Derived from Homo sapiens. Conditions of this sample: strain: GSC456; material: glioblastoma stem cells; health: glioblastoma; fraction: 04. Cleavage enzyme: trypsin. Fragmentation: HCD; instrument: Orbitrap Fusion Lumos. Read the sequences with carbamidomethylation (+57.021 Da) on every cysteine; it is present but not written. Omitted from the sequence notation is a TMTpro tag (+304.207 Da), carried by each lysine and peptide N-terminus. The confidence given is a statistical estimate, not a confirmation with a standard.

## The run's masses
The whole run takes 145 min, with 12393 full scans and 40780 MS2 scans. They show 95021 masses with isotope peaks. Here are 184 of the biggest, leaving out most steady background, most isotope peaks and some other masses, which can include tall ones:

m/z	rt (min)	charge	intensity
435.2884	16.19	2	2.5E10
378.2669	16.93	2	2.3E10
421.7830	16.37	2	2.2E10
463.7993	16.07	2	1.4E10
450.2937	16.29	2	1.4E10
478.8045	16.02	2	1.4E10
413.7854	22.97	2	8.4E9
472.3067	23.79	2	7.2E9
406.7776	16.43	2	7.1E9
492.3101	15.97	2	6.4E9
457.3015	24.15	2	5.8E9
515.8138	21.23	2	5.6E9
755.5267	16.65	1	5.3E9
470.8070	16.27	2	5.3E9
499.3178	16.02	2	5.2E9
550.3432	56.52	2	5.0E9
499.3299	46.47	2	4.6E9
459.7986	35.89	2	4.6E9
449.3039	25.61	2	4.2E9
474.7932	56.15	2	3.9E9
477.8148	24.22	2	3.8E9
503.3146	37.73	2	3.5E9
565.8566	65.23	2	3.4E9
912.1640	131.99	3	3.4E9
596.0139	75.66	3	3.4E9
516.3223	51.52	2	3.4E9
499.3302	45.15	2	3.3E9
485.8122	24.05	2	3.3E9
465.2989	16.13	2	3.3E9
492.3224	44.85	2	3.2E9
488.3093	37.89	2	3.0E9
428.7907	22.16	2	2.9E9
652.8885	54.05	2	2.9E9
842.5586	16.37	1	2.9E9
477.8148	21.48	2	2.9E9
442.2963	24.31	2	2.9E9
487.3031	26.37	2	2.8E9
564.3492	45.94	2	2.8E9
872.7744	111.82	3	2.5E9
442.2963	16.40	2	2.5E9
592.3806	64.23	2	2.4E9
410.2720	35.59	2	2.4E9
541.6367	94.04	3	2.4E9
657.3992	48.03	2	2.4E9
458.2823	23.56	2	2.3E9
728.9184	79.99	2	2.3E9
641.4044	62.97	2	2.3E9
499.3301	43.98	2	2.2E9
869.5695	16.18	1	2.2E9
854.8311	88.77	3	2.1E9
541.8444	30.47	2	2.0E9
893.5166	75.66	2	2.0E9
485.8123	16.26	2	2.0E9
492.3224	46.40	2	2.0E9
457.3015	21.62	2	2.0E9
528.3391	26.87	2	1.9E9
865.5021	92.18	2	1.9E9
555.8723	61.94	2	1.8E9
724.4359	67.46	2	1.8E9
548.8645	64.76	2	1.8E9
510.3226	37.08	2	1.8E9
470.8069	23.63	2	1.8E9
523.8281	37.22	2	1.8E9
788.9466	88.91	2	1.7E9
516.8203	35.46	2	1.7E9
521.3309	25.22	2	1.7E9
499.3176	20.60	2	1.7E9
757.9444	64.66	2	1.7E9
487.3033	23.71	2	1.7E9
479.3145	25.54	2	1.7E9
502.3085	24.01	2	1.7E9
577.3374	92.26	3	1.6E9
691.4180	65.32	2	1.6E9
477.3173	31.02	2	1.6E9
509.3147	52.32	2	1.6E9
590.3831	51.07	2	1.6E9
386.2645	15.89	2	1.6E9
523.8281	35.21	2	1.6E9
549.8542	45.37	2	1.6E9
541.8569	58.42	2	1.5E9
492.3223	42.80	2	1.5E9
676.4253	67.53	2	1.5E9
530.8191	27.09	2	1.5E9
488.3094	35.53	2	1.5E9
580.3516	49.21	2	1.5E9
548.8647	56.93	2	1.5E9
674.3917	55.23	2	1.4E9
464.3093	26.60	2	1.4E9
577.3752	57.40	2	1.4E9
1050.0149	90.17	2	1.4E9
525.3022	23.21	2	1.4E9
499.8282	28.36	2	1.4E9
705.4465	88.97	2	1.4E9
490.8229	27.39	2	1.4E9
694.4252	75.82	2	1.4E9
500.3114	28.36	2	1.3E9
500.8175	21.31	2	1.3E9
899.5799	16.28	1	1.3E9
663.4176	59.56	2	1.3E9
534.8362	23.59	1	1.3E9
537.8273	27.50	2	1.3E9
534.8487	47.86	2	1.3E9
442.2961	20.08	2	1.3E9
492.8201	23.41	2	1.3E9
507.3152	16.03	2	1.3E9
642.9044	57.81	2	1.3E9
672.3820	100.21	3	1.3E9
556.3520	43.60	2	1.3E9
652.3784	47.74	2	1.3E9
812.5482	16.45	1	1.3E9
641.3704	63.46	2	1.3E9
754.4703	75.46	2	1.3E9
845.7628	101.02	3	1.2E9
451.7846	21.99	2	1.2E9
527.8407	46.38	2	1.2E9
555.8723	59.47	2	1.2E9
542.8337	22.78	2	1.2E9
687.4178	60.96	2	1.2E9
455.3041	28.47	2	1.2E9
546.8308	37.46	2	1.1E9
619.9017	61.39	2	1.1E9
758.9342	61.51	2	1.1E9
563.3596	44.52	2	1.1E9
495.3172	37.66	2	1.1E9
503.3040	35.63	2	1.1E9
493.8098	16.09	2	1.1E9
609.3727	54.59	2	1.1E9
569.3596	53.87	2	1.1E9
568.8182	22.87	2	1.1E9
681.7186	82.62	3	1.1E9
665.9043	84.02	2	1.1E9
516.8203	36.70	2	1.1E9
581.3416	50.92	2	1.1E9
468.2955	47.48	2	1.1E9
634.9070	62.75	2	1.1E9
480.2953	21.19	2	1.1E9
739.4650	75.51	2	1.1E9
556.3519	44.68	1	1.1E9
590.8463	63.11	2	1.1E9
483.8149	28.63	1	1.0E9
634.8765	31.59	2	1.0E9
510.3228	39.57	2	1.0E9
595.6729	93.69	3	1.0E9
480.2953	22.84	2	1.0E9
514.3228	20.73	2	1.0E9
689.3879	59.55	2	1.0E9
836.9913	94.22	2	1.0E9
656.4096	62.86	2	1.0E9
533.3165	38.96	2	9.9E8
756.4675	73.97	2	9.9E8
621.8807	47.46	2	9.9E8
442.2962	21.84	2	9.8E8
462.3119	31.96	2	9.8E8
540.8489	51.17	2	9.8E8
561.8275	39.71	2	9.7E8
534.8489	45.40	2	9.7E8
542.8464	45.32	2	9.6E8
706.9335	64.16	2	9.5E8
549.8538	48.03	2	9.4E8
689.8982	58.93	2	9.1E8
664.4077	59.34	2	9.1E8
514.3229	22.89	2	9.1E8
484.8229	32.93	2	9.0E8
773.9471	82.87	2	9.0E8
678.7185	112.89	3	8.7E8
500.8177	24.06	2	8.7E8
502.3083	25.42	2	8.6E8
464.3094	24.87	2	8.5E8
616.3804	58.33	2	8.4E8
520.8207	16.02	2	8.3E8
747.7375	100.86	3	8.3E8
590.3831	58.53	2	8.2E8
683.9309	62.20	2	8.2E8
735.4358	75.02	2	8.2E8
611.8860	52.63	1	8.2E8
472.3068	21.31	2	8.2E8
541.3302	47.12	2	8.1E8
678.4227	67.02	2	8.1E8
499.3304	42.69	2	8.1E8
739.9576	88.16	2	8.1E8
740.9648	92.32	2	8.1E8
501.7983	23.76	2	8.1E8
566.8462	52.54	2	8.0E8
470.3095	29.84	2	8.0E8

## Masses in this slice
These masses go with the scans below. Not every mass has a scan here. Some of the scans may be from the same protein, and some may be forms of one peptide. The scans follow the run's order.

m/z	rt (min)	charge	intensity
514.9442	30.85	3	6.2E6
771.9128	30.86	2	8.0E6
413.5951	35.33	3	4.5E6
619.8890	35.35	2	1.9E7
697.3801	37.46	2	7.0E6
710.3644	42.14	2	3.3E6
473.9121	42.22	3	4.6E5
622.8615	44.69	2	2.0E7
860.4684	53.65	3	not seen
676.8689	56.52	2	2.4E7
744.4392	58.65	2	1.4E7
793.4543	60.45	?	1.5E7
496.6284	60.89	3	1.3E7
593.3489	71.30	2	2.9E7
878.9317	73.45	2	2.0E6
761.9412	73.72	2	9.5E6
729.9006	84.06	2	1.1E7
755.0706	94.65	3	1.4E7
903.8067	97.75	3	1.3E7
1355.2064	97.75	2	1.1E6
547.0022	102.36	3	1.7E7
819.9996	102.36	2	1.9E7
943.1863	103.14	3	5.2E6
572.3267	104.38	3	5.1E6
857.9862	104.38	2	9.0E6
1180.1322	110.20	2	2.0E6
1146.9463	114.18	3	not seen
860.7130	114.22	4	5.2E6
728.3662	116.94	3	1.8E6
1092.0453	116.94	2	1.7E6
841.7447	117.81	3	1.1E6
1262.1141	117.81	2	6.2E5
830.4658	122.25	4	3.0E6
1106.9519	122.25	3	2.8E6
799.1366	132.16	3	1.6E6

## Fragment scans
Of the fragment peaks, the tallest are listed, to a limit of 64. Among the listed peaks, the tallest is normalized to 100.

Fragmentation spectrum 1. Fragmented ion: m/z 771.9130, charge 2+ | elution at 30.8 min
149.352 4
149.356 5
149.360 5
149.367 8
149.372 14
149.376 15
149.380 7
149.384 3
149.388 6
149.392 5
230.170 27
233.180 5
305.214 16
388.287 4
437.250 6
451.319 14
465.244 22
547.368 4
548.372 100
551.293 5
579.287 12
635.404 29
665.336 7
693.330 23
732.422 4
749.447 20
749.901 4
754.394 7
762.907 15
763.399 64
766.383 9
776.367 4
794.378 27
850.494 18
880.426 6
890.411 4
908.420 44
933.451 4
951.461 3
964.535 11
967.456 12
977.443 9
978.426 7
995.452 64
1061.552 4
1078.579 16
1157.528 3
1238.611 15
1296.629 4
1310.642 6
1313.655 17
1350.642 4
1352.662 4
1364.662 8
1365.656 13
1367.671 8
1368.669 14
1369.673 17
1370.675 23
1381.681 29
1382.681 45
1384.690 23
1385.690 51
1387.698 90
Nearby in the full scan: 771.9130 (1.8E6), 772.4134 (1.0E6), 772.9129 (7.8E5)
Proposed peptide: CNNTNSPK (0.99)
Annotated peaks:
305.214 cleaved tag
437.250 a(1)
451.319 y(1)
465.244 b(1)
548.372 y(2)
551.293 a(2)
579.287 b(2)
635.404 y(3)
665.336 a(3)
693.330 b(3)
732.422 y(4)-NH3
749.447 y(4)
762.907 precursor-H2O++
763.399 precursor-NH3++
766.383 a(4)
776.367 b(4)-H2O
794.378 b(4)
850.494 y(5)
880.426 a(5)
890.411 b(5)-H2O
908.420 b(5)
964.535 y(6)
967.456 a(6)
977.443 b(6)-H2O
978.426 b(6)-NH3
995.452 b(6)
1061.552 y(7)-NH3
1078.579 y(7)

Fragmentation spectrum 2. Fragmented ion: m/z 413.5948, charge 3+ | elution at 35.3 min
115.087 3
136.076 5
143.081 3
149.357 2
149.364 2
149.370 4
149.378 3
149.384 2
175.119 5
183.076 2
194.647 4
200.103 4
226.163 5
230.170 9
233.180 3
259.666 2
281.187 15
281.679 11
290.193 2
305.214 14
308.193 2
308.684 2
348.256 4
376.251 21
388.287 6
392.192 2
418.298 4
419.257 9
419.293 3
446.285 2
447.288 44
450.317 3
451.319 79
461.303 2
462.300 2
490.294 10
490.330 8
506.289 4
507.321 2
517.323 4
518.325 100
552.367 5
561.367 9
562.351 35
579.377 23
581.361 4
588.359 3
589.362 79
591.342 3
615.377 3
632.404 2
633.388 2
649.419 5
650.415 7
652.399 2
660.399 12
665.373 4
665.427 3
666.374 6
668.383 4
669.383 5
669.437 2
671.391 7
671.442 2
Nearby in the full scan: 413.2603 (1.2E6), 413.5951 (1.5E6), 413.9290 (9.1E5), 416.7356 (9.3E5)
Proposed peptide: AAAAAQK (0.99)
Annotated peaks:
115.087 int. AA-CO
143.081 int. AA
200.103 int. AQ
226.163 y(1)++
281.679 y(2)-NH3++
290.193 y(2)++
305.214 cleaved tag
348.256 a(1)
376.251 b(1)
419.293 a(2)
447.288 b(2)
451.319 y(1)
490.330 a(3)
518.325 b(3)
561.367 y(2)-H2O
562.351 y(2)-NH3
579.377 y(2)
589.362 b(4)
632.404 y(3)-H2O
633.388 y(3)-NH3
650.415 y(3)
660.399 b(5)

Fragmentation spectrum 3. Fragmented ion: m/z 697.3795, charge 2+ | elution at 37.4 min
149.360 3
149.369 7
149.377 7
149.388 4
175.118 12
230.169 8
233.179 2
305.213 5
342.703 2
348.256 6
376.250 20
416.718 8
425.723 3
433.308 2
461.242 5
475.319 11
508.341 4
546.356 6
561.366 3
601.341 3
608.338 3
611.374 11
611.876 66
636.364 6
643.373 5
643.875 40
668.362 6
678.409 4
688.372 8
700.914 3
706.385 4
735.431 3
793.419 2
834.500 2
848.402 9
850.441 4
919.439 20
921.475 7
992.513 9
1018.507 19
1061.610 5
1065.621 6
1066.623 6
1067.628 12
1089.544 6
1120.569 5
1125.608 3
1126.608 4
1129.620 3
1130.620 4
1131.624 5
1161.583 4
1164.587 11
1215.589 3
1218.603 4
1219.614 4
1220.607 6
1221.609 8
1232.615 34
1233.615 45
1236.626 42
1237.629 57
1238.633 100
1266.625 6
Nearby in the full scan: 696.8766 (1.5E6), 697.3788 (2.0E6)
Proposed peptide: AVACSGAAQVR (0.99)
Annotated peaks:
175.118 y(1)
305.213 cleaved tag
348.256 a(1)
376.250 b(1)
475.319 b(2)
546.356 b(3)
601.341 y(6)
688.372 y(7)
706.385 b(4)
793.419 b(5)
848.402 y(8)
850.441 b(6)
919.439 y(9)
921.475 b(7)
992.513 b(8)
1018.507 y(10)
1120.569 b(9)

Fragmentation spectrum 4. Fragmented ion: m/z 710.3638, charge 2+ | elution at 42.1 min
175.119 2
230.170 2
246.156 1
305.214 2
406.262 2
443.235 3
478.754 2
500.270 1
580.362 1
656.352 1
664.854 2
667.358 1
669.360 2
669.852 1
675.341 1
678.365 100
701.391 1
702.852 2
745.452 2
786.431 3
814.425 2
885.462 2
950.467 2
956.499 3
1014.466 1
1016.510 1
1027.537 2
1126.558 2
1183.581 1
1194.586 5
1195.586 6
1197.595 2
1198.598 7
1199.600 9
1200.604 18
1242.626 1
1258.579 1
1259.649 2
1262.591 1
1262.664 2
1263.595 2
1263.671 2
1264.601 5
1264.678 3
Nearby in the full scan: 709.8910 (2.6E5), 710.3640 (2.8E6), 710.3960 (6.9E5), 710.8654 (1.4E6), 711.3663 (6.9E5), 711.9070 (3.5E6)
Proposed peptide: TSSSFAAAM[Oxidation]AR (0.90)
Annotated peaks:
175.119 y(1)
246.156 y(2)
305.214 cleaved tag
406.262 b(1)
667.358 b(4)
678.365 precursor-CH4SO++
786.431 a(5)
814.425 b(5)
885.462 b(6)
950.467 y(10)-CH4SO
956.499 b(7)
1014.466 y(10)
1027.537 b(8)

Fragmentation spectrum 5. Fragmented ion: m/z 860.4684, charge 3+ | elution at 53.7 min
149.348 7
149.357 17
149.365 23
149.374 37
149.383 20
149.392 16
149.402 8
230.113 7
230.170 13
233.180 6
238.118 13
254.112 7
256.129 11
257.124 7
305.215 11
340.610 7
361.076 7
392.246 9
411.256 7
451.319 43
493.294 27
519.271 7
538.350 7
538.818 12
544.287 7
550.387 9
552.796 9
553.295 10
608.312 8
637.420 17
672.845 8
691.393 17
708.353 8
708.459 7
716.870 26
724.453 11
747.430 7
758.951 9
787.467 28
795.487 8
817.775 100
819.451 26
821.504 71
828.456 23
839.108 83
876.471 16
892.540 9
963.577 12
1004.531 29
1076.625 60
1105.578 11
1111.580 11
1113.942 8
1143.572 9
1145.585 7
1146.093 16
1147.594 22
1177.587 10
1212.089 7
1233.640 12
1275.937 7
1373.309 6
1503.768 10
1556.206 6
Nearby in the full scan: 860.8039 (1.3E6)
Proposed peptide: STPTQGQTQQAAPSAPSSVK (0.99)
Annotated peaks:
238.118 int. APS-H2O
256.129 int. APS
305.215 cleaved tag
392.246 b(1)
411.256 y(5)++
451.319 y(1)
493.294 b(2)
538.818 y(8)++
550.387 y(2)
637.420 y(3)
691.393 b(4)
724.453 y(4)
819.451 b(5)
821.504 y(5)
876.471 b(6)
892.540 y(6)
1004.531 b(7)
1076.625 y(8)
1105.578 b(8)
1233.640 b(9)
1503.768 b(12)

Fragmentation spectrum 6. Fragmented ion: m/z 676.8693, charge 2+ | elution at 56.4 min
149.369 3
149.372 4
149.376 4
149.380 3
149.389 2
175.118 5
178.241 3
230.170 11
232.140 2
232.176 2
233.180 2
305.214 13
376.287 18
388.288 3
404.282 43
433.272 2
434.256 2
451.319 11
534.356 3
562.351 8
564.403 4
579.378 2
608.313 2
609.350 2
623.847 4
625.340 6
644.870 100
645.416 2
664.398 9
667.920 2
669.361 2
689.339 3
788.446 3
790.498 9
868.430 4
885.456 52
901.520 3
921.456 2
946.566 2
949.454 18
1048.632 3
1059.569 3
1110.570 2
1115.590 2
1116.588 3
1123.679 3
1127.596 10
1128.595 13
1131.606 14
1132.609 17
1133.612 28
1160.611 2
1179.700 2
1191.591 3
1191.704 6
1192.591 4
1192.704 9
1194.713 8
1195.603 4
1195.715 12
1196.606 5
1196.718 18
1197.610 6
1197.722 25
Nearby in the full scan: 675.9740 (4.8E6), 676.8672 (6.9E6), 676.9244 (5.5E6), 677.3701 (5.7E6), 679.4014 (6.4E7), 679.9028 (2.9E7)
Proposed peptide: VPYPGM[Oxidation]VNR (0.90)
Annotated peaks:
175.118 y(1)
305.214 cleaved tag
376.287 a(1)
404.282 b(1)
625.340 y(6)-CH4SO
644.870 precursor-CH4SO++
664.398 b(3)
689.339 y(6)
885.456 y(8)-CH4SO
949.454 y(8)
1160.611 b(8)-H2O

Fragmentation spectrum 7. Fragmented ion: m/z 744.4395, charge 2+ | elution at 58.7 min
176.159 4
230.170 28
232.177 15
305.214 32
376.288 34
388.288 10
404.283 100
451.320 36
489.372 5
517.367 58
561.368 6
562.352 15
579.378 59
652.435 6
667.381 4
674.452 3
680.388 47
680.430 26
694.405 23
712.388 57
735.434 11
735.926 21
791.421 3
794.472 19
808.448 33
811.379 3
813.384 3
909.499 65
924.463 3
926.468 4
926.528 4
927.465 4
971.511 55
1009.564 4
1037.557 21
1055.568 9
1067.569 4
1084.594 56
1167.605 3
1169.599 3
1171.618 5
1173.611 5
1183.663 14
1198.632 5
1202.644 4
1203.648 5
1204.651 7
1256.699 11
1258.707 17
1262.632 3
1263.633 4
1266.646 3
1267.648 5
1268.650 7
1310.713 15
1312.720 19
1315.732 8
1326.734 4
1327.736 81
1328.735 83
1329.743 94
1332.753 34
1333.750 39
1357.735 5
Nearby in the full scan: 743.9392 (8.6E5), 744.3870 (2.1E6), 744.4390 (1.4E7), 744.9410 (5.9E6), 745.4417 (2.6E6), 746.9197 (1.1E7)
Proposed peptide: VFQETQK (0.70)
Annotated peaks:
305.214 cleaved tag
376.288 a(1)
404.283 b(1)
451.320 y(1)
561.368 y(2)-H2O
562.352 y(2)-NH3
579.378 y(2)
680.430 y(3)
735.434 precursor-H2O++
735.926 precursor-NH3++
791.421 b(4)-NH3
808.448 b(4)
909.499 b(5)
1009.564 a(6)
1037.557 b(6)
1067.569 y(6)-NH3
1084.594 y(6)

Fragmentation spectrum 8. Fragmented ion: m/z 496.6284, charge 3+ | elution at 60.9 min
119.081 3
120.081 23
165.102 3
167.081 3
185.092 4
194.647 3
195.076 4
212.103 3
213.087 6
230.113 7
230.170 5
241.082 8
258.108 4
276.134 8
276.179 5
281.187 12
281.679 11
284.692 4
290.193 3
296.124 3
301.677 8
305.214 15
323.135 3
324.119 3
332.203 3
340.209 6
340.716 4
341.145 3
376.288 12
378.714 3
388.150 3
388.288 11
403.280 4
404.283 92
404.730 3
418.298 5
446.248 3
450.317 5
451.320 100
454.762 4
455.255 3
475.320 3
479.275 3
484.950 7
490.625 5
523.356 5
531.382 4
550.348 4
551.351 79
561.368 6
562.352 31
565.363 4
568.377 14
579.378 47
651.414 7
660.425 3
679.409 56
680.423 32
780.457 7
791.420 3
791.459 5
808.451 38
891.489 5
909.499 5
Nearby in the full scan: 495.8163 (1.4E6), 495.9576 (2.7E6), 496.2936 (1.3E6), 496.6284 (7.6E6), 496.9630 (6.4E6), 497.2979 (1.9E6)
Proposed peptide: VFQETQK (0.99)
Annotated peaks:
120.081 imm F
212.103 int. TQ-H2O
230.113 int. TQ
258.108 int. QE
276.134 int. FQ
281.679 y(2)-NH3++
290.193 y(2)++
305.214 cleaved tag
332.203 y(3)-NH3++
340.716 y(3)++
376.288 a(1)
404.283 b(1)
451.320 y(1)
490.625 precursor-H2O+++
523.356 a(2)
551.351 b(2)
561.368 y(2)-H2O
562.352 y(2)-NH3
579.378 y(2)
651.414 a(3)
679.409 b(3)
680.423 y(3)
780.457 a(4)
791.420 b(4)-NH3
791.459 y(4)-H2O
808.451 b(4)
891.489 b(5)-H2O
909.499 b(5)

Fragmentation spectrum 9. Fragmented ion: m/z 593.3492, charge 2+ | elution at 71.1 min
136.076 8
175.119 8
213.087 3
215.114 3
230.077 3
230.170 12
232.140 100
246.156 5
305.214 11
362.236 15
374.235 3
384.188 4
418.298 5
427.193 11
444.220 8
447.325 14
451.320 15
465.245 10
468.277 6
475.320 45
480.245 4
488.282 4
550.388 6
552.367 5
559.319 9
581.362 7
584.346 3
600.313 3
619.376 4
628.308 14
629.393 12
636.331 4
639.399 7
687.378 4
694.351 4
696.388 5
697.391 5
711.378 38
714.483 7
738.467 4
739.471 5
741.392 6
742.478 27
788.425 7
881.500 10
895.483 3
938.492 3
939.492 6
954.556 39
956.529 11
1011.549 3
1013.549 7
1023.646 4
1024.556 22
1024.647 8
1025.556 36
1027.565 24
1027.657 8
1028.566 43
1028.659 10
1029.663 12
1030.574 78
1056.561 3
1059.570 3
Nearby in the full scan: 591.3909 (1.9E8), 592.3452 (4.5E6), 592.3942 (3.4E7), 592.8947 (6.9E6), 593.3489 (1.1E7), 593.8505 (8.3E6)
Proposed peptide: GIPGLPDGR (0.99)
Annotated peaks:
175.119 y(1)
213.087 int. PD
215.114 y(2)-NH3
232.140 y(2)
305.214 cleaved tag
362.236 b(1)
427.193 y(4)-NH3
444.220 y(4)
447.325 a(2)
475.320 b(2)
480.245 int. PGLPD
584.346 precursor-H2O++
629.393 b(4)
694.351 y(7)-NH3
711.378 y(7)
714.483 a(5)
742.478 b(5)
954.556 b(7)

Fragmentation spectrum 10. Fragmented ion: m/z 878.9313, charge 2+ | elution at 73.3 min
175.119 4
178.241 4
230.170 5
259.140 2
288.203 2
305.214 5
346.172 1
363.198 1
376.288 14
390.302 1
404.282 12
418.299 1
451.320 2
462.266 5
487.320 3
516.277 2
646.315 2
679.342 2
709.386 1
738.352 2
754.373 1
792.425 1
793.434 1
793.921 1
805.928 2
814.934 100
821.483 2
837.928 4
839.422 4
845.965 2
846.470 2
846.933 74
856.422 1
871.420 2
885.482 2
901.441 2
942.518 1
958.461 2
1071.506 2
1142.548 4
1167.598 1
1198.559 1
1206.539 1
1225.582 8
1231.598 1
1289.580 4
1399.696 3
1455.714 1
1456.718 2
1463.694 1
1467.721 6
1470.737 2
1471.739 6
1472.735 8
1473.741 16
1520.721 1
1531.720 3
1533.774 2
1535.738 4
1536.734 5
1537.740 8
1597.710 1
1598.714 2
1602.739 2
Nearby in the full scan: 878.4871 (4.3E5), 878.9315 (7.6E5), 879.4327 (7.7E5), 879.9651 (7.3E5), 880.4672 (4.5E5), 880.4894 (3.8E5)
Proposed peptide: VM[Oxidation]ASM[Oxidation]FYEVSTR (0.90)
Annotated peaks:
175.119 y(1)
259.140 y(2)-NH3
305.214 cleaved tag
346.172 y(3)-NH3
363.198 y(3)
376.288 a(1)
404.282 b(1)
462.266 y(4)
487.320 b(2)-CH4SO
709.386 b(4)
754.373 y(6)
792.425 b(5)-CH4SO
793.434 b(5)-CH4SO iso1
846.933 precursor-CH4SO++
856.422 b(5)
901.441 y(7)
1071.506 y(9)-CH4SO
1142.548 y(10)-CH4SO
1206.539 y(10)
1231.598 b(8)-CH4SO
1289.580 y(11)-CH4SO
1463.694 b(10)-H2O

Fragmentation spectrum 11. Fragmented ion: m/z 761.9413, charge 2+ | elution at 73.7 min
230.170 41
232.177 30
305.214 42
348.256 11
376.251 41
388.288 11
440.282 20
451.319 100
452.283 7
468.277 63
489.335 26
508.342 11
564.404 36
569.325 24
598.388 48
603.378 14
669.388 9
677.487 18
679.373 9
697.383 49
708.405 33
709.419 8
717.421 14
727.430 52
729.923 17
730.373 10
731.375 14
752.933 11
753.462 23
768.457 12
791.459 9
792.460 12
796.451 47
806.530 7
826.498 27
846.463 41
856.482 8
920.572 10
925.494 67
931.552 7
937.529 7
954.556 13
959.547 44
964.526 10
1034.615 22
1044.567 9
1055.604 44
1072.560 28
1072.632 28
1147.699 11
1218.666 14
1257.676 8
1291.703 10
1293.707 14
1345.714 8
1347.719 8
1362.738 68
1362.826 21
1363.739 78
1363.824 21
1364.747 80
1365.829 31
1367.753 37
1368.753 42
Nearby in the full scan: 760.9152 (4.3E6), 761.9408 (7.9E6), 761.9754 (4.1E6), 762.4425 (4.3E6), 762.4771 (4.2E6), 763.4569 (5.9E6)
Proposed peptide: YTQVEFK (0.99)
Annotated peaks:
305.214 cleaved tag
440.282 a(1)
451.319 y(1)
468.277 b(1)
569.325 b(2)
598.388 y(2)
669.388 a(3)
679.373 b(3)-H2O
697.383 b(3)
709.419 y(3)-H2O
727.430 y(3)
752.933 precursor-H2O++
768.457 a(4)
796.451 b(4)
826.498 y(4)
925.494 b(5)
937.529 y(5)-NH3
954.556 y(5)
1044.567 a(6)
1055.604 y(6)
1072.560 b(6)

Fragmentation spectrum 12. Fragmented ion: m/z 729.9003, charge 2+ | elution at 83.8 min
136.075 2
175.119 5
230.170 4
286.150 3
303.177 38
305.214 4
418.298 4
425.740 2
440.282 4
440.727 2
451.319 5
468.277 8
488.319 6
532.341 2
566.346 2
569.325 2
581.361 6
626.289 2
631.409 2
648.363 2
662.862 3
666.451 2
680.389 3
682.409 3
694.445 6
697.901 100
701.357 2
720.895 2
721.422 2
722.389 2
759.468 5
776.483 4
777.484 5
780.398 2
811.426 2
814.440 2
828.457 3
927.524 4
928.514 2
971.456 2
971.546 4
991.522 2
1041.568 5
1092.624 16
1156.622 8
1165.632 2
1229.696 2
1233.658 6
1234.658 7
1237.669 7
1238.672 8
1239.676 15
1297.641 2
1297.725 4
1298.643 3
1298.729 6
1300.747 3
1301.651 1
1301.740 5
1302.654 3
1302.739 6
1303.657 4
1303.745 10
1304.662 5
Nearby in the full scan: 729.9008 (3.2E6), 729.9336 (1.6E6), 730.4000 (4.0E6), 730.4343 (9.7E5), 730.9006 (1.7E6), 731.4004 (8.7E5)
Proposed peptide: YLLM[Oxidation]SIDQR (0.99)
Annotated peaks:
136.075 imm Y
175.119 y(1)
286.150 y(2)-NH3
303.177 y(2)
305.214 cleaved tag
440.282 a(1)
468.277 b(1)
581.361 b(2)
666.451 a(3)
694.445 b(3)
697.901 precursor-CH4SO++
701.357 y(6)-CH4SO
720.895 precursor-H2O++
777.484 b(4)-CH4SO
814.440 y(7)-CH4SO
928.514 b(5)
991.522 y(8)
1092.624 b(7)-CH4SO
1156.622 b(7)
Likely interfering peptide: LNVGAPDVTLR, charge 2, m/z 729.93; its peaks: y(4) 488.319, b(2) 532.341, b(3) 631.409, b(5) 759.468, y(8) 828.457, y(9) 927.524, b(7) 971.546, y(10) 1041.568

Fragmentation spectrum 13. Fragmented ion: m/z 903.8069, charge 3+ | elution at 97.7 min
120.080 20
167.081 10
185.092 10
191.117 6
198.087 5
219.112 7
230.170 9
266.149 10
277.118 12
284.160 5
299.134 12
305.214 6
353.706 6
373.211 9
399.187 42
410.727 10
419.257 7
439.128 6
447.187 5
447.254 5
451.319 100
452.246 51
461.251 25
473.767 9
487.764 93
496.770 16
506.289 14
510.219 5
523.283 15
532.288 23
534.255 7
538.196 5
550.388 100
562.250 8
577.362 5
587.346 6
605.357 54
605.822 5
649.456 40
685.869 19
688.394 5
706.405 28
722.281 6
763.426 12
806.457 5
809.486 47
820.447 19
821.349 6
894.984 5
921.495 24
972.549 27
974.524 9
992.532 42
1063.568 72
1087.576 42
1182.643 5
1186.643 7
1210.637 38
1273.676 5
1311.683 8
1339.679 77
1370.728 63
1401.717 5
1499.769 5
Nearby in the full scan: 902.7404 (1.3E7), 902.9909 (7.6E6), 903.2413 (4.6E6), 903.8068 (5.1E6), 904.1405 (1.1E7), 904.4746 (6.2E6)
Proposed peptide: NSVTGGTAAFEPSVDYCVVK (0.99)
Annotated peaks:
120.080 imm F
167.081 int. PS-H2O
185.092 int. PS
191.117 int. AF-CO
219.112 int. AF
266.149 int. PSV-H2O
277.118 int. FE
284.160 int. PSV
305.214 cleaved tag
399.187 int. PSVD
419.257 b(1)
439.128 int. DYC
451.319 y(1)
506.289 b(2)
538.196 int. VDYC
550.388 y(2)
562.250 int. PSVDY
577.362 a(3)
587.346 b(3)-H2O
605.357 b(3)
649.456 y(3)
685.869 y(9)++
688.394 b(4)-H2O
706.405 b(4)
722.281 int. PSVDYC
763.426 b(5)
809.486 y(4)
820.447 b(6)
921.495 b(7)
972.549 y(5)
974.524 b(8)-H2O
992.532 b(8)
1063.568 b(9)
1087.576 y(6)
1182.643 a(10)
1186.643 y(7)
1210.637 b(10)
1273.676 y(8)
1311.683 a(11)
1339.679 b(11)
1370.728 y(9)
1499.769 y(10)

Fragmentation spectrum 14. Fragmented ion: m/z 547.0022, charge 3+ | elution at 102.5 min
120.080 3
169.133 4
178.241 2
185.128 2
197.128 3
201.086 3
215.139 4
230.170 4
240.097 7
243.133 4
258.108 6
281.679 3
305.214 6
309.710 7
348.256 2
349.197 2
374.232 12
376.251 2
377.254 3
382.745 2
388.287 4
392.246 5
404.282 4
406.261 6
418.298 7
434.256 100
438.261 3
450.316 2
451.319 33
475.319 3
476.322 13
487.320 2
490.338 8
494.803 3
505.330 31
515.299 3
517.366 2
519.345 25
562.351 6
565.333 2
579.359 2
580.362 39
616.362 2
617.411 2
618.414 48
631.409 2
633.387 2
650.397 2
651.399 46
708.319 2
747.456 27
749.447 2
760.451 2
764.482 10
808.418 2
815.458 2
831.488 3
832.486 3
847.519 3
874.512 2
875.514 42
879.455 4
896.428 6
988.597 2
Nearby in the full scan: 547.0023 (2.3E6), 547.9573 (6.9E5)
Proposed peptide: SILEQLAEK (0.99)
Annotated peaks:
185.128 int. LA
201.086 int. AE
215.139 int. LE-CO
240.097 int. EQ-H2O
243.133 int. LE
258.108 int. EQ
281.679 y(2)-H2O++
305.214 cleaved tag
374.232 y(4)-NH3++
382.745 y(4)++
392.246 b(1)
438.261 y(5)-NH3++
451.319 y(1)
487.320 b(2)-H2O
505.330 b(2)
562.351 y(2)-H2O
580.362 y(2)
618.414 b(3)
633.387 y(3)-H2O
651.399 y(3)
747.456 b(4)
764.482 y(4)
847.519 a(5)
875.514 b(5)
988.597 b(6)

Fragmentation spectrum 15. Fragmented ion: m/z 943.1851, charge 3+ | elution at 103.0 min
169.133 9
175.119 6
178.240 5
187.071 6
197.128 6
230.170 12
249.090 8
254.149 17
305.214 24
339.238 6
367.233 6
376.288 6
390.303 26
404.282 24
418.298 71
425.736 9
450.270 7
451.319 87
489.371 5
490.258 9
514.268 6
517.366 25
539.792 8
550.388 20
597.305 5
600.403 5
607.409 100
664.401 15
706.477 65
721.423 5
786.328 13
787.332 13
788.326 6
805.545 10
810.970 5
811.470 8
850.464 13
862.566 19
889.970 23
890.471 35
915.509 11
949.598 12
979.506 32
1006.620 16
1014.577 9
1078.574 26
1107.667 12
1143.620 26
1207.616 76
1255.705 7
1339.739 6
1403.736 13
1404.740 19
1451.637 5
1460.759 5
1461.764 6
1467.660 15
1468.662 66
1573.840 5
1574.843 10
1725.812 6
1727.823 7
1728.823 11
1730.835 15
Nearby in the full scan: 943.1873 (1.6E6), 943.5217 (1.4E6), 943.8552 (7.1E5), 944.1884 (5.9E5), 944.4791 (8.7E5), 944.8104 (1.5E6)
Proposed peptide: VIM[Oxidation]GEEVEPVGLM[Oxidation]TGSGVVGVK (0.99)
Annotated peaks:
169.133 int. PV-CO
187.071 int. GE
197.128 int. PV
249.090 int. M[Oxidation]T
254.149 int. PVG
305.214 cleaved tag
367.233 int. PVGL
376.288 a(1)
404.282 b(1)
451.319 y(1)
489.371 a(2)
514.268 int. PVGLM[Oxidation]
517.366 b(2)
550.388 y(2)
600.403 b(3)-CH4SO
607.409 y(3)
664.401 b(3)
706.477 y(4)
721.423 b(4)
805.545 y(5)
810.970 y(14)++
811.470 y(14)++ iso1
850.464 b(5)
862.566 y(6)
915.509 b(6)-CH4SO
949.598 y(7)
979.506 b(6)
1006.620 y(8)
1014.577 b(7)-CH4SO
1078.574 b(7)
1107.667 y(9)
1143.620 b(8)-CH4SO
1207.616 b(8)
1339.739 b(10)-CH4SO
1403.736 b(10)
1404.740 b(10) iso1
1460.759 b(11)
1461.764 b(11) iso1
1573.840 b(12)

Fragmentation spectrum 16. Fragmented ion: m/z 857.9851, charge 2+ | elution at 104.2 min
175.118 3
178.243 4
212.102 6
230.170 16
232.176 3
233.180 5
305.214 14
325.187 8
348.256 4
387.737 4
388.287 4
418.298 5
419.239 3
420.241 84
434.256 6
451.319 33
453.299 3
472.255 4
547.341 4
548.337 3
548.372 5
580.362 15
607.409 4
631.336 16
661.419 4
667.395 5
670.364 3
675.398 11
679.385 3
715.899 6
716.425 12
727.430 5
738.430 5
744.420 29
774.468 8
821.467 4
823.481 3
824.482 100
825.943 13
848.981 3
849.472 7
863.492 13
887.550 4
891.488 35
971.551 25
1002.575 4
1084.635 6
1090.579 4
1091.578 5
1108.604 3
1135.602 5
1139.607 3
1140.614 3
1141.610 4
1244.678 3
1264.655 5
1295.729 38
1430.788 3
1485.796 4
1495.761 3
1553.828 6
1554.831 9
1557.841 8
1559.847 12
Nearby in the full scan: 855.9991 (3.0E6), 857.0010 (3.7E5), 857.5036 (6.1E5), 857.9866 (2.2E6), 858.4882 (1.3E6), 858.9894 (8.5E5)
Proposed peptide: DPNLFPFEK (0.99)
Annotated peaks:
212.102 int. PN
305.214 cleaved tag
325.187 int. PNL
420.241 b(1)
451.319 y(1)
472.255 int. PNLF
580.362 y(2)
631.336 b(3)
716.425 a(4)
727.430 y(3)
744.420 b(4)
824.482 y(4)
848.981 precursor-H2O++
849.472 precursor-NH3++
863.492 a(5)
891.488 b(5)
971.551 y(5)
1084.635 y(6)
1135.602 b(7)
1264.655 b(8)
1295.729 y(8)
Likely interfering peptide: ELQVLDGANIQSIM[Oxidation]ASEK, charge 3, m/z 857.47; its peaks: b(2) 547.341, y(3) 667.395, b(3) 675.398, y(4) 738.430, b(4) 774.468, b(5) 887.550, b(6) 1002.575, b(9) 1244.678

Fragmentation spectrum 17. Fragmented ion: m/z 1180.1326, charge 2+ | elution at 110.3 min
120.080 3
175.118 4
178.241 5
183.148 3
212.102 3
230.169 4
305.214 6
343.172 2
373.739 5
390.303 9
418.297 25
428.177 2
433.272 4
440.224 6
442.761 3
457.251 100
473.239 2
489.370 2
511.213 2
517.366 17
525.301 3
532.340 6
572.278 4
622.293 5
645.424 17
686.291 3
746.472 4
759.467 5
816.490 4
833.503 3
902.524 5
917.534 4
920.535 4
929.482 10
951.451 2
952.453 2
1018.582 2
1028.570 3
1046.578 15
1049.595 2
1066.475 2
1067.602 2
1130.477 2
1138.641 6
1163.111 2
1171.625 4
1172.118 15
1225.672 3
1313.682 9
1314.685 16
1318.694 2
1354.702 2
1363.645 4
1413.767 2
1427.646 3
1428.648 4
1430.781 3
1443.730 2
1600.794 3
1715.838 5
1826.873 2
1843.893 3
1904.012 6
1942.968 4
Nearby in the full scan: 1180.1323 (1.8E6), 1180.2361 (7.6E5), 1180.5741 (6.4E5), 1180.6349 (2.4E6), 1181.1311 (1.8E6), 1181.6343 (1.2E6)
Proposed peptide: LVQNGTEPSSLPFLDPNAR (0.99)
Annotated peaks:
120.080 imm F
175.118 y(1)
212.102 int. PN
305.214 cleaved tag
343.172 y(3)-NH3
390.303 a(1)
418.297 b(1)
440.224 y(4)-NH3
457.251 y(4)
473.239 int. PFLD
489.370 a(2)
517.366 b(2)
572.278 y(5)
645.424 b(3)
759.467 b(4)
816.490 b(5)
917.534 b(6)
929.482 y(8)
1018.582 a(7)
1028.570 b(7)-H2O
1046.578 b(7)
1171.625 precursor-NH3++
1313.682 y(12)
1430.781 b(11)
1600.794 y(15)

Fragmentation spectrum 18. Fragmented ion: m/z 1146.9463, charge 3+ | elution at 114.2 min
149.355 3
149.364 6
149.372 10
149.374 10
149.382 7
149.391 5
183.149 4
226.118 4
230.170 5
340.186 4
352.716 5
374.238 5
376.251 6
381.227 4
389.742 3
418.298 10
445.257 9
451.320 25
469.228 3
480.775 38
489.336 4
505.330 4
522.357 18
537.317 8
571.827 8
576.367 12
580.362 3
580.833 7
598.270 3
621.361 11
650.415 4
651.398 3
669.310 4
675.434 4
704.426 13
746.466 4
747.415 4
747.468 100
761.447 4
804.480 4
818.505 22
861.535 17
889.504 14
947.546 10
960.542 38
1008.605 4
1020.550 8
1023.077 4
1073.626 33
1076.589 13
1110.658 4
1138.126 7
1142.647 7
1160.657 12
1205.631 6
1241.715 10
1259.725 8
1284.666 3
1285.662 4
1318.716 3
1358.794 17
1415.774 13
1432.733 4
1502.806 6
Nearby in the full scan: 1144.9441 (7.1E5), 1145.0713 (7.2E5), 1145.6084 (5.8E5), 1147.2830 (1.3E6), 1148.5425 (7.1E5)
Proposed peptide: LSAQGQAISVVGSLSSM[Oxidation]SPLEEEAPQAK (0.99)
Annotated peaks:
226.118 int. PQ
340.186 int. PLE
374.238 y(4)++
418.298 b(1)
451.320 y(1)
469.228 int. PLEE
505.330 b(2)
522.357 y(2)
576.367 b(3)
598.270 int. PLEEE
650.415 y(3)
669.310 int. PLEEEA
704.426 b(4)
747.468 y(4)
761.447 b(5)
818.505 y(5)
889.504 b(6)
947.546 y(6)
960.542 b(7)
1073.626 b(8)
1076.589 y(7)
1142.647 b(9)-H2O
1160.657 b(9)
1205.631 y(8)
1241.715 b(10)-H2O
1259.725 b(10)
1318.716 y(9)
1358.794 b(11)
1415.774 y(10)
1502.806 y(11)

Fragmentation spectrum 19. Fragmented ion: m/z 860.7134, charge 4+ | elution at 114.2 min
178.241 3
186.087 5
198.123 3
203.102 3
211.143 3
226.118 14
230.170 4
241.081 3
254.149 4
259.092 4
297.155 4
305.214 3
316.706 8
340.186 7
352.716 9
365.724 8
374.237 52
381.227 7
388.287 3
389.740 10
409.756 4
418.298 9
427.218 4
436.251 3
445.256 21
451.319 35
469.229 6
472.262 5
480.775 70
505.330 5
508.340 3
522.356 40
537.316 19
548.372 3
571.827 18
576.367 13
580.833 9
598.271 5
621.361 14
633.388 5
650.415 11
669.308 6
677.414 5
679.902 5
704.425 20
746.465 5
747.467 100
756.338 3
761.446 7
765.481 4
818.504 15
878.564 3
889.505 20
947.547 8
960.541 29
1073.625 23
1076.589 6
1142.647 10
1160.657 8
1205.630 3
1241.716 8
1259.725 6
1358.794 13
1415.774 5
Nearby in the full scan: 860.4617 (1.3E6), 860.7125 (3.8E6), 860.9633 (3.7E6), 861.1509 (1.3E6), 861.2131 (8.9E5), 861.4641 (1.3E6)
Proposed peptide: LSAQGQAISVVGSLSSM[Oxidation]SPLEEEAPQAK picked at isotope +1 (0.99)
Annotated peaks:
186.087 int. QG
198.123 int. PQ-CO
211.143 int. PL
226.118 int. PQ
241.081 int. EE-H2O
259.092 int. EE
297.155 int. APQ
305.214 cleaved tag
340.186 int. PLE
365.724 y(4)-NH3++
374.237 y(4)++
409.756 y(5)++
418.298 b(1)
427.218 int. SPLE
451.319 y(1)
469.229 int. PLEE
505.330 b(2)
522.356 y(2)
548.372 a(3)
576.367 b(3)
598.271 int. PLEEE
633.388 y(3)-NH3
650.415 y(3)
669.308 int. PLEEEA
704.425 b(4)
747.467 y(4)
761.446 b(5)
818.504 y(5)
889.505 b(6)
947.547 y(6)
960.541 b(7)
1073.625 b(8)
1076.589 y(7)
1142.647 b(9)-H2O
1160.657 b(9)
1205.630 y(8)
1241.716 b(10)-H2O
1259.725 b(10)
1358.794 b(11)
1415.774 y(10)

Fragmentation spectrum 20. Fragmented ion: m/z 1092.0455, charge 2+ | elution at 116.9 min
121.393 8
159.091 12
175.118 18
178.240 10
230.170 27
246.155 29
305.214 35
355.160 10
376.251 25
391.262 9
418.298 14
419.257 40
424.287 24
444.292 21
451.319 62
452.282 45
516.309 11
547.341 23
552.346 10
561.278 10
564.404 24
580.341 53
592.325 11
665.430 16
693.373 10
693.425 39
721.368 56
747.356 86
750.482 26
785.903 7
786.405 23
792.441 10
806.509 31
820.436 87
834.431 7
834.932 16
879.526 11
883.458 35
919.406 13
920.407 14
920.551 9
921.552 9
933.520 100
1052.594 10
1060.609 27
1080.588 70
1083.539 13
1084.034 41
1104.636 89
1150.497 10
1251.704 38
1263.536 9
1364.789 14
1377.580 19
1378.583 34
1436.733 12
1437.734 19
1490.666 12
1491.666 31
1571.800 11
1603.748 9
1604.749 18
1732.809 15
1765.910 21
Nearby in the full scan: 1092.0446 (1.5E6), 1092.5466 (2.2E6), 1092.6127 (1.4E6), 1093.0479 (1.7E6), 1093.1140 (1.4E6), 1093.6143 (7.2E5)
Proposed peptide: FQIINNTEGDWWEAR (0.99)
Annotated peaks:
159.091 imm W
175.118 y(1)
246.155 y(2)
305.214 cleaved tag
424.287 a(1)
452.282 b(1)
552.346 a(2)
561.278 y(4)
580.341 b(2)
665.430 a(3)
693.425 b(3)
747.356 y(5)
806.509 b(4)
919.406 y(7)
920.407 y(7) iso1
920.551 b(5)
921.552 b(5) iso1
1083.539 precursor-NH3++
1263.536 y(10)
1377.580 y(11)
1436.733 b(10)
1437.734 b(10) iso1
1490.666 y(12)
1603.748 y(13)
1604.749 y(13) iso1

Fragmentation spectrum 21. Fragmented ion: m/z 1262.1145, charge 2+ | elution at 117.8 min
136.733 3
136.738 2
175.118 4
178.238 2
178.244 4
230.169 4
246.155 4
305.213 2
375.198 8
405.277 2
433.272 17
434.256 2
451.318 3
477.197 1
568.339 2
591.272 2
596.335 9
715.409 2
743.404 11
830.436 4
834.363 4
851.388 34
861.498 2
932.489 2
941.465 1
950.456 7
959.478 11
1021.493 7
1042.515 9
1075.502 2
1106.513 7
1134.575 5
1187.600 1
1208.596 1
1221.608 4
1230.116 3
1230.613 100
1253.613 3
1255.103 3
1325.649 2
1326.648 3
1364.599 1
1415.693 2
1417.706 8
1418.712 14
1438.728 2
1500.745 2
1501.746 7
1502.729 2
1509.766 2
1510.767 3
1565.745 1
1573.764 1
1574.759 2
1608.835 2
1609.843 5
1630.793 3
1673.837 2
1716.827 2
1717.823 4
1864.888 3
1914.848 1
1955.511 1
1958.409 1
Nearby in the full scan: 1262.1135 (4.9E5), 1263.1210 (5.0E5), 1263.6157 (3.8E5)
Proposed peptide: QYFSEM[Oxidation]PWLAVPYTDEAR (0.99)
Annotated peaks:
175.118 y(1)
246.155 y(2)
305.213 cleaved tag
375.198 y(3)
405.277 a(1)
433.272 b(1)
477.197 int. PYTD
568.339 a(2)
591.272 y(5)
596.335 b(2)
715.409 a(3)
743.404 b(3)
830.436 b(4)
834.363 y(7)-NH3
851.388 y(7)
941.465 b(5)-H2O
950.456 y(8)
959.478 b(5)
1021.493 y(9)
1042.515 b(6)-CH4SO
1106.513 b(6)
1134.575 y(10)
1230.116 precursor-CH4SO++
1325.649 b(8)-CH4SO
1326.648 b(8)-CH4SO iso1
1417.706 y(12)
1418.712 y(12) iso1
1438.728 b(9)-CH4SO
1500.745 y(13)-CH4SO
1502.729 b(9)
1509.766 b(10)-CH4SO
1510.767 b(10)-CH4SO iso1
1573.764 b(10)
1574.759 b(10) iso1
1608.835 b(11)-CH4SO
1716.827 y(15)-CH4SO

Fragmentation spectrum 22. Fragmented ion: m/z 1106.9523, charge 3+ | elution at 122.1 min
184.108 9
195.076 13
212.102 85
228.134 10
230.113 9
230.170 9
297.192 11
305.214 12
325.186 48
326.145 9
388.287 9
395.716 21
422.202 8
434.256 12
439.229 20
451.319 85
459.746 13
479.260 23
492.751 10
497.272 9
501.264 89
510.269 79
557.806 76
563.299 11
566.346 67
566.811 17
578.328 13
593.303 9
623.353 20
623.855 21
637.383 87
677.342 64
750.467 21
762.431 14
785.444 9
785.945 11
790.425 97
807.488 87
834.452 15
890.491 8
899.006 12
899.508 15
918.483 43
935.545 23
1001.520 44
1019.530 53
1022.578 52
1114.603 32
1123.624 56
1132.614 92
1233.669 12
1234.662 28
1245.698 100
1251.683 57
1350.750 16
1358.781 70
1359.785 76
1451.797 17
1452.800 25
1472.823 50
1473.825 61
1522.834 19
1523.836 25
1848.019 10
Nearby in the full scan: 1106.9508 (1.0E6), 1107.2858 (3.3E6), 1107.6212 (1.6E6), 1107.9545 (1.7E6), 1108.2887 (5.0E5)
Proposed peptide: EENIQTLLINPNIATVQTSQGLADK (0.99)
Annotated peaks:
184.108 int. NP-CO
212.102 int. NP
228.134 int. NI
230.113 int. QT
305.214 cleaved tag
325.186 int. INP
326.145 int. NPN
434.256 b(1)
439.229 int. INPN
451.319 y(1)
497.272 int. PNIAT
563.299 b(2)
566.346 y(2)
637.383 y(3)
677.342 b(3)
750.467 y(4)
762.431 a(4)
790.425 b(4)
807.488 y(5)
890.491 a(5)
918.483 b(5)
935.545 y(6)
1001.520 b(6)-H2O
1019.530 b(6)
1022.578 y(7)
1114.603 b(7)-H2O
1123.624 y(8)
1132.614 b(7)
1233.669 y(9)-H2O
1234.662 y(9)-NH3
1245.698 b(8)
1251.683 y(9)
1350.750 y(10)
1358.781 b(9)
1359.785 b(9) iso1
1451.797 y(11)
1452.800 y(11) iso1
1472.823 b(10)
1473.825 b(10) iso1
1522.834 y(12)
1523.836 y(12) iso1

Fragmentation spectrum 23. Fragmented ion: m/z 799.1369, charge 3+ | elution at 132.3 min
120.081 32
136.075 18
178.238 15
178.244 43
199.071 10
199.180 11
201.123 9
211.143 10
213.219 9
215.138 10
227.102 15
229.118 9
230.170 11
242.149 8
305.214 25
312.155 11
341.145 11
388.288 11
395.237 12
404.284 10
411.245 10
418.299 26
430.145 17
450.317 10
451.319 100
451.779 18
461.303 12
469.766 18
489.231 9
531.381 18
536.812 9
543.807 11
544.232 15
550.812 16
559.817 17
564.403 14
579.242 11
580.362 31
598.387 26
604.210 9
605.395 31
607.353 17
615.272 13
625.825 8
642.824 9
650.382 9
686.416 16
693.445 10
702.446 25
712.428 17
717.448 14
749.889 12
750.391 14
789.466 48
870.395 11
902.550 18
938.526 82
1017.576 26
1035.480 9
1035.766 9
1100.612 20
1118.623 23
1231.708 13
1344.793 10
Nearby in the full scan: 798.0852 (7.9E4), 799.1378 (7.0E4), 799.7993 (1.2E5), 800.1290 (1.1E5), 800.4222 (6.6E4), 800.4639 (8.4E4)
Proposed peptide: ILEEIDTLILPENFK (0.99)
Annotated peaks:
120.081 imm F
201.123 int. ID-CO
211.143 int. LP
215.138 int. TL
227.102 int. PE
229.118 int. ID
305.214 cleaved tag
341.145 int. PEN
418.299 b(1)
451.319 y(1)
469.766 y(5)++
531.381 b(2)
598.387 y(2)
712.428 y(3)
789.466 b(4)
902.550 b(5)
938.526 y(5)
1017.576 b(6)
1100.612 b(7)-H2O
1118.623 b(7)
1231.708 b(8)
1344.793 b(9)

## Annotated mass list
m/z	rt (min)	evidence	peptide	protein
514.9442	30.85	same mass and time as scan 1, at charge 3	CNNTNSPK	ITCH
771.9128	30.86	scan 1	CNNTNSPK	ITCH
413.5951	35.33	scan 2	AAAAAQK	MRPS15 (or a close relative)
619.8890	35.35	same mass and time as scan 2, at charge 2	AAAAAQK	MRPS15 (or a close relative)
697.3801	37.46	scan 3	AVACSGAAQVR	SYMPK
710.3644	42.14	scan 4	TSSSFAAAM[Oxidation]AR	CAD
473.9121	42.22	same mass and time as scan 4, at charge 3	TSSSFAAAM[Oxidation]AR	CAD
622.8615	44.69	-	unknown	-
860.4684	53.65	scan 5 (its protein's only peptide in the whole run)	STPTQGQTQQAAPSAPSSVK	SDK2 (rests on one peptide)
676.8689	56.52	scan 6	VPYPGM[Oxidation]VNR	YES1 (or a close relative)
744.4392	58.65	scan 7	VFQETQK (uncertain)	MRPS15, if the peptide is right
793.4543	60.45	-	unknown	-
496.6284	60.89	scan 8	VFQETQK	MRPS15
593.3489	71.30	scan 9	GIPGLPDGR	CAD
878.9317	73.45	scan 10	VM[Oxidation]ASM[Oxidation]FYEVSTR	CAD
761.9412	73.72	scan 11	YTQVEFK	MRPL40
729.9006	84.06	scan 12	YLLM[Oxidation]SIDQR	MRPS15
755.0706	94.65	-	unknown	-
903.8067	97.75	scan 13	NSVTGGTAAFEPSVDYCVVK	CAD
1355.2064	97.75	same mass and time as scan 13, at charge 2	NSVTGGTAAFEPSVDYCVVK	CAD
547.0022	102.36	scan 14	SILEQLAEK	CAD
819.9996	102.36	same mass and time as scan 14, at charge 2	SILEQLAEK	CAD
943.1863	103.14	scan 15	VIM[Oxidation]GEEVEPVGLM[Oxidation]TGSGVVGVK	CAD
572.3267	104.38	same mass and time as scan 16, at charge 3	DPNLFPFEK	MRPL40
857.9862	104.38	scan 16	DPNLFPFEK	MRPL40
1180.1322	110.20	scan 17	LVQNGTEPSSLPFLDPNAR	CAD
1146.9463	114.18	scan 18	LSAQGQAISVVGSLSSM[Oxidation]SPLEEEAPQAK	SYMPK
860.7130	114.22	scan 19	LSAQGQAISVVGSLSSM[Oxidation]SPLEEEAPQAK picked at isotope +1	SYMPK
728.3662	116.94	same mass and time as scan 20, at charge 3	FQIINNTEGDWWEAR	YES1
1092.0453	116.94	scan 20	FQIINNTEGDWWEAR	YES1
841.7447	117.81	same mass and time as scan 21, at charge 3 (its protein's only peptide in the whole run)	QYFSEM[Oxidation]PWLAVPYTDEAR	NXN (rests on one peptide)
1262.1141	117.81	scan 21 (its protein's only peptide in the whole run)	QYFSEM[Oxidation]PWLAVPYTDEAR	NXN (rests on one peptide)
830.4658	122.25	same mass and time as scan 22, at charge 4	EENIQTLLINPNIATVQTSQGLADK	CAD
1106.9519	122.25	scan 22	EENIQTLLINPNIATVQTSQGLADK	CAD
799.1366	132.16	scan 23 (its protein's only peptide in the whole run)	ILEEIDTLILPENFK	BAG1 (rests on one peptide)

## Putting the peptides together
- Scans 2, 8 and 12: 3 peptides of Small ribosomal subunit protein uS15m (MRPS15, P82914). These scans cover residues 155-163, 213-219 and 229-235 of its 257 residues. 1 of the peptides could also come from a close relative. Scan 7 may belong here too.
- Scans 3, 18 and 19: 2 peptides of Symplekin (SYMPK, Q92797). These scans cover residues 493-520 and 575-585 of its 1274 residues.
- Scans 4, 9, 10, 13, 14, 15, 17 and 22: 8 peptides of Multifunctional protein CAD (CAD, P27708). These scans cover residues 138-156, 425-449, 720-739, 1241-1262, 1379-1387, 1840-1848 and 1964-1986 of its 2225 residues.
- Scans 6 and 20: 2 peptides of Tyrosine-protein kinase Yes (YES1, P07947). These scans cover residues 118-132 and 471-479 of its 543 residues. 1 of the peptides could also come from a close relative.
- Scans 11 and 16: 2 peptides of Large ribosomal subunit protein mL40 (MRPL40, Q9NQ50). These scans cover residues 165-173 and 199-205 of its 206 residues.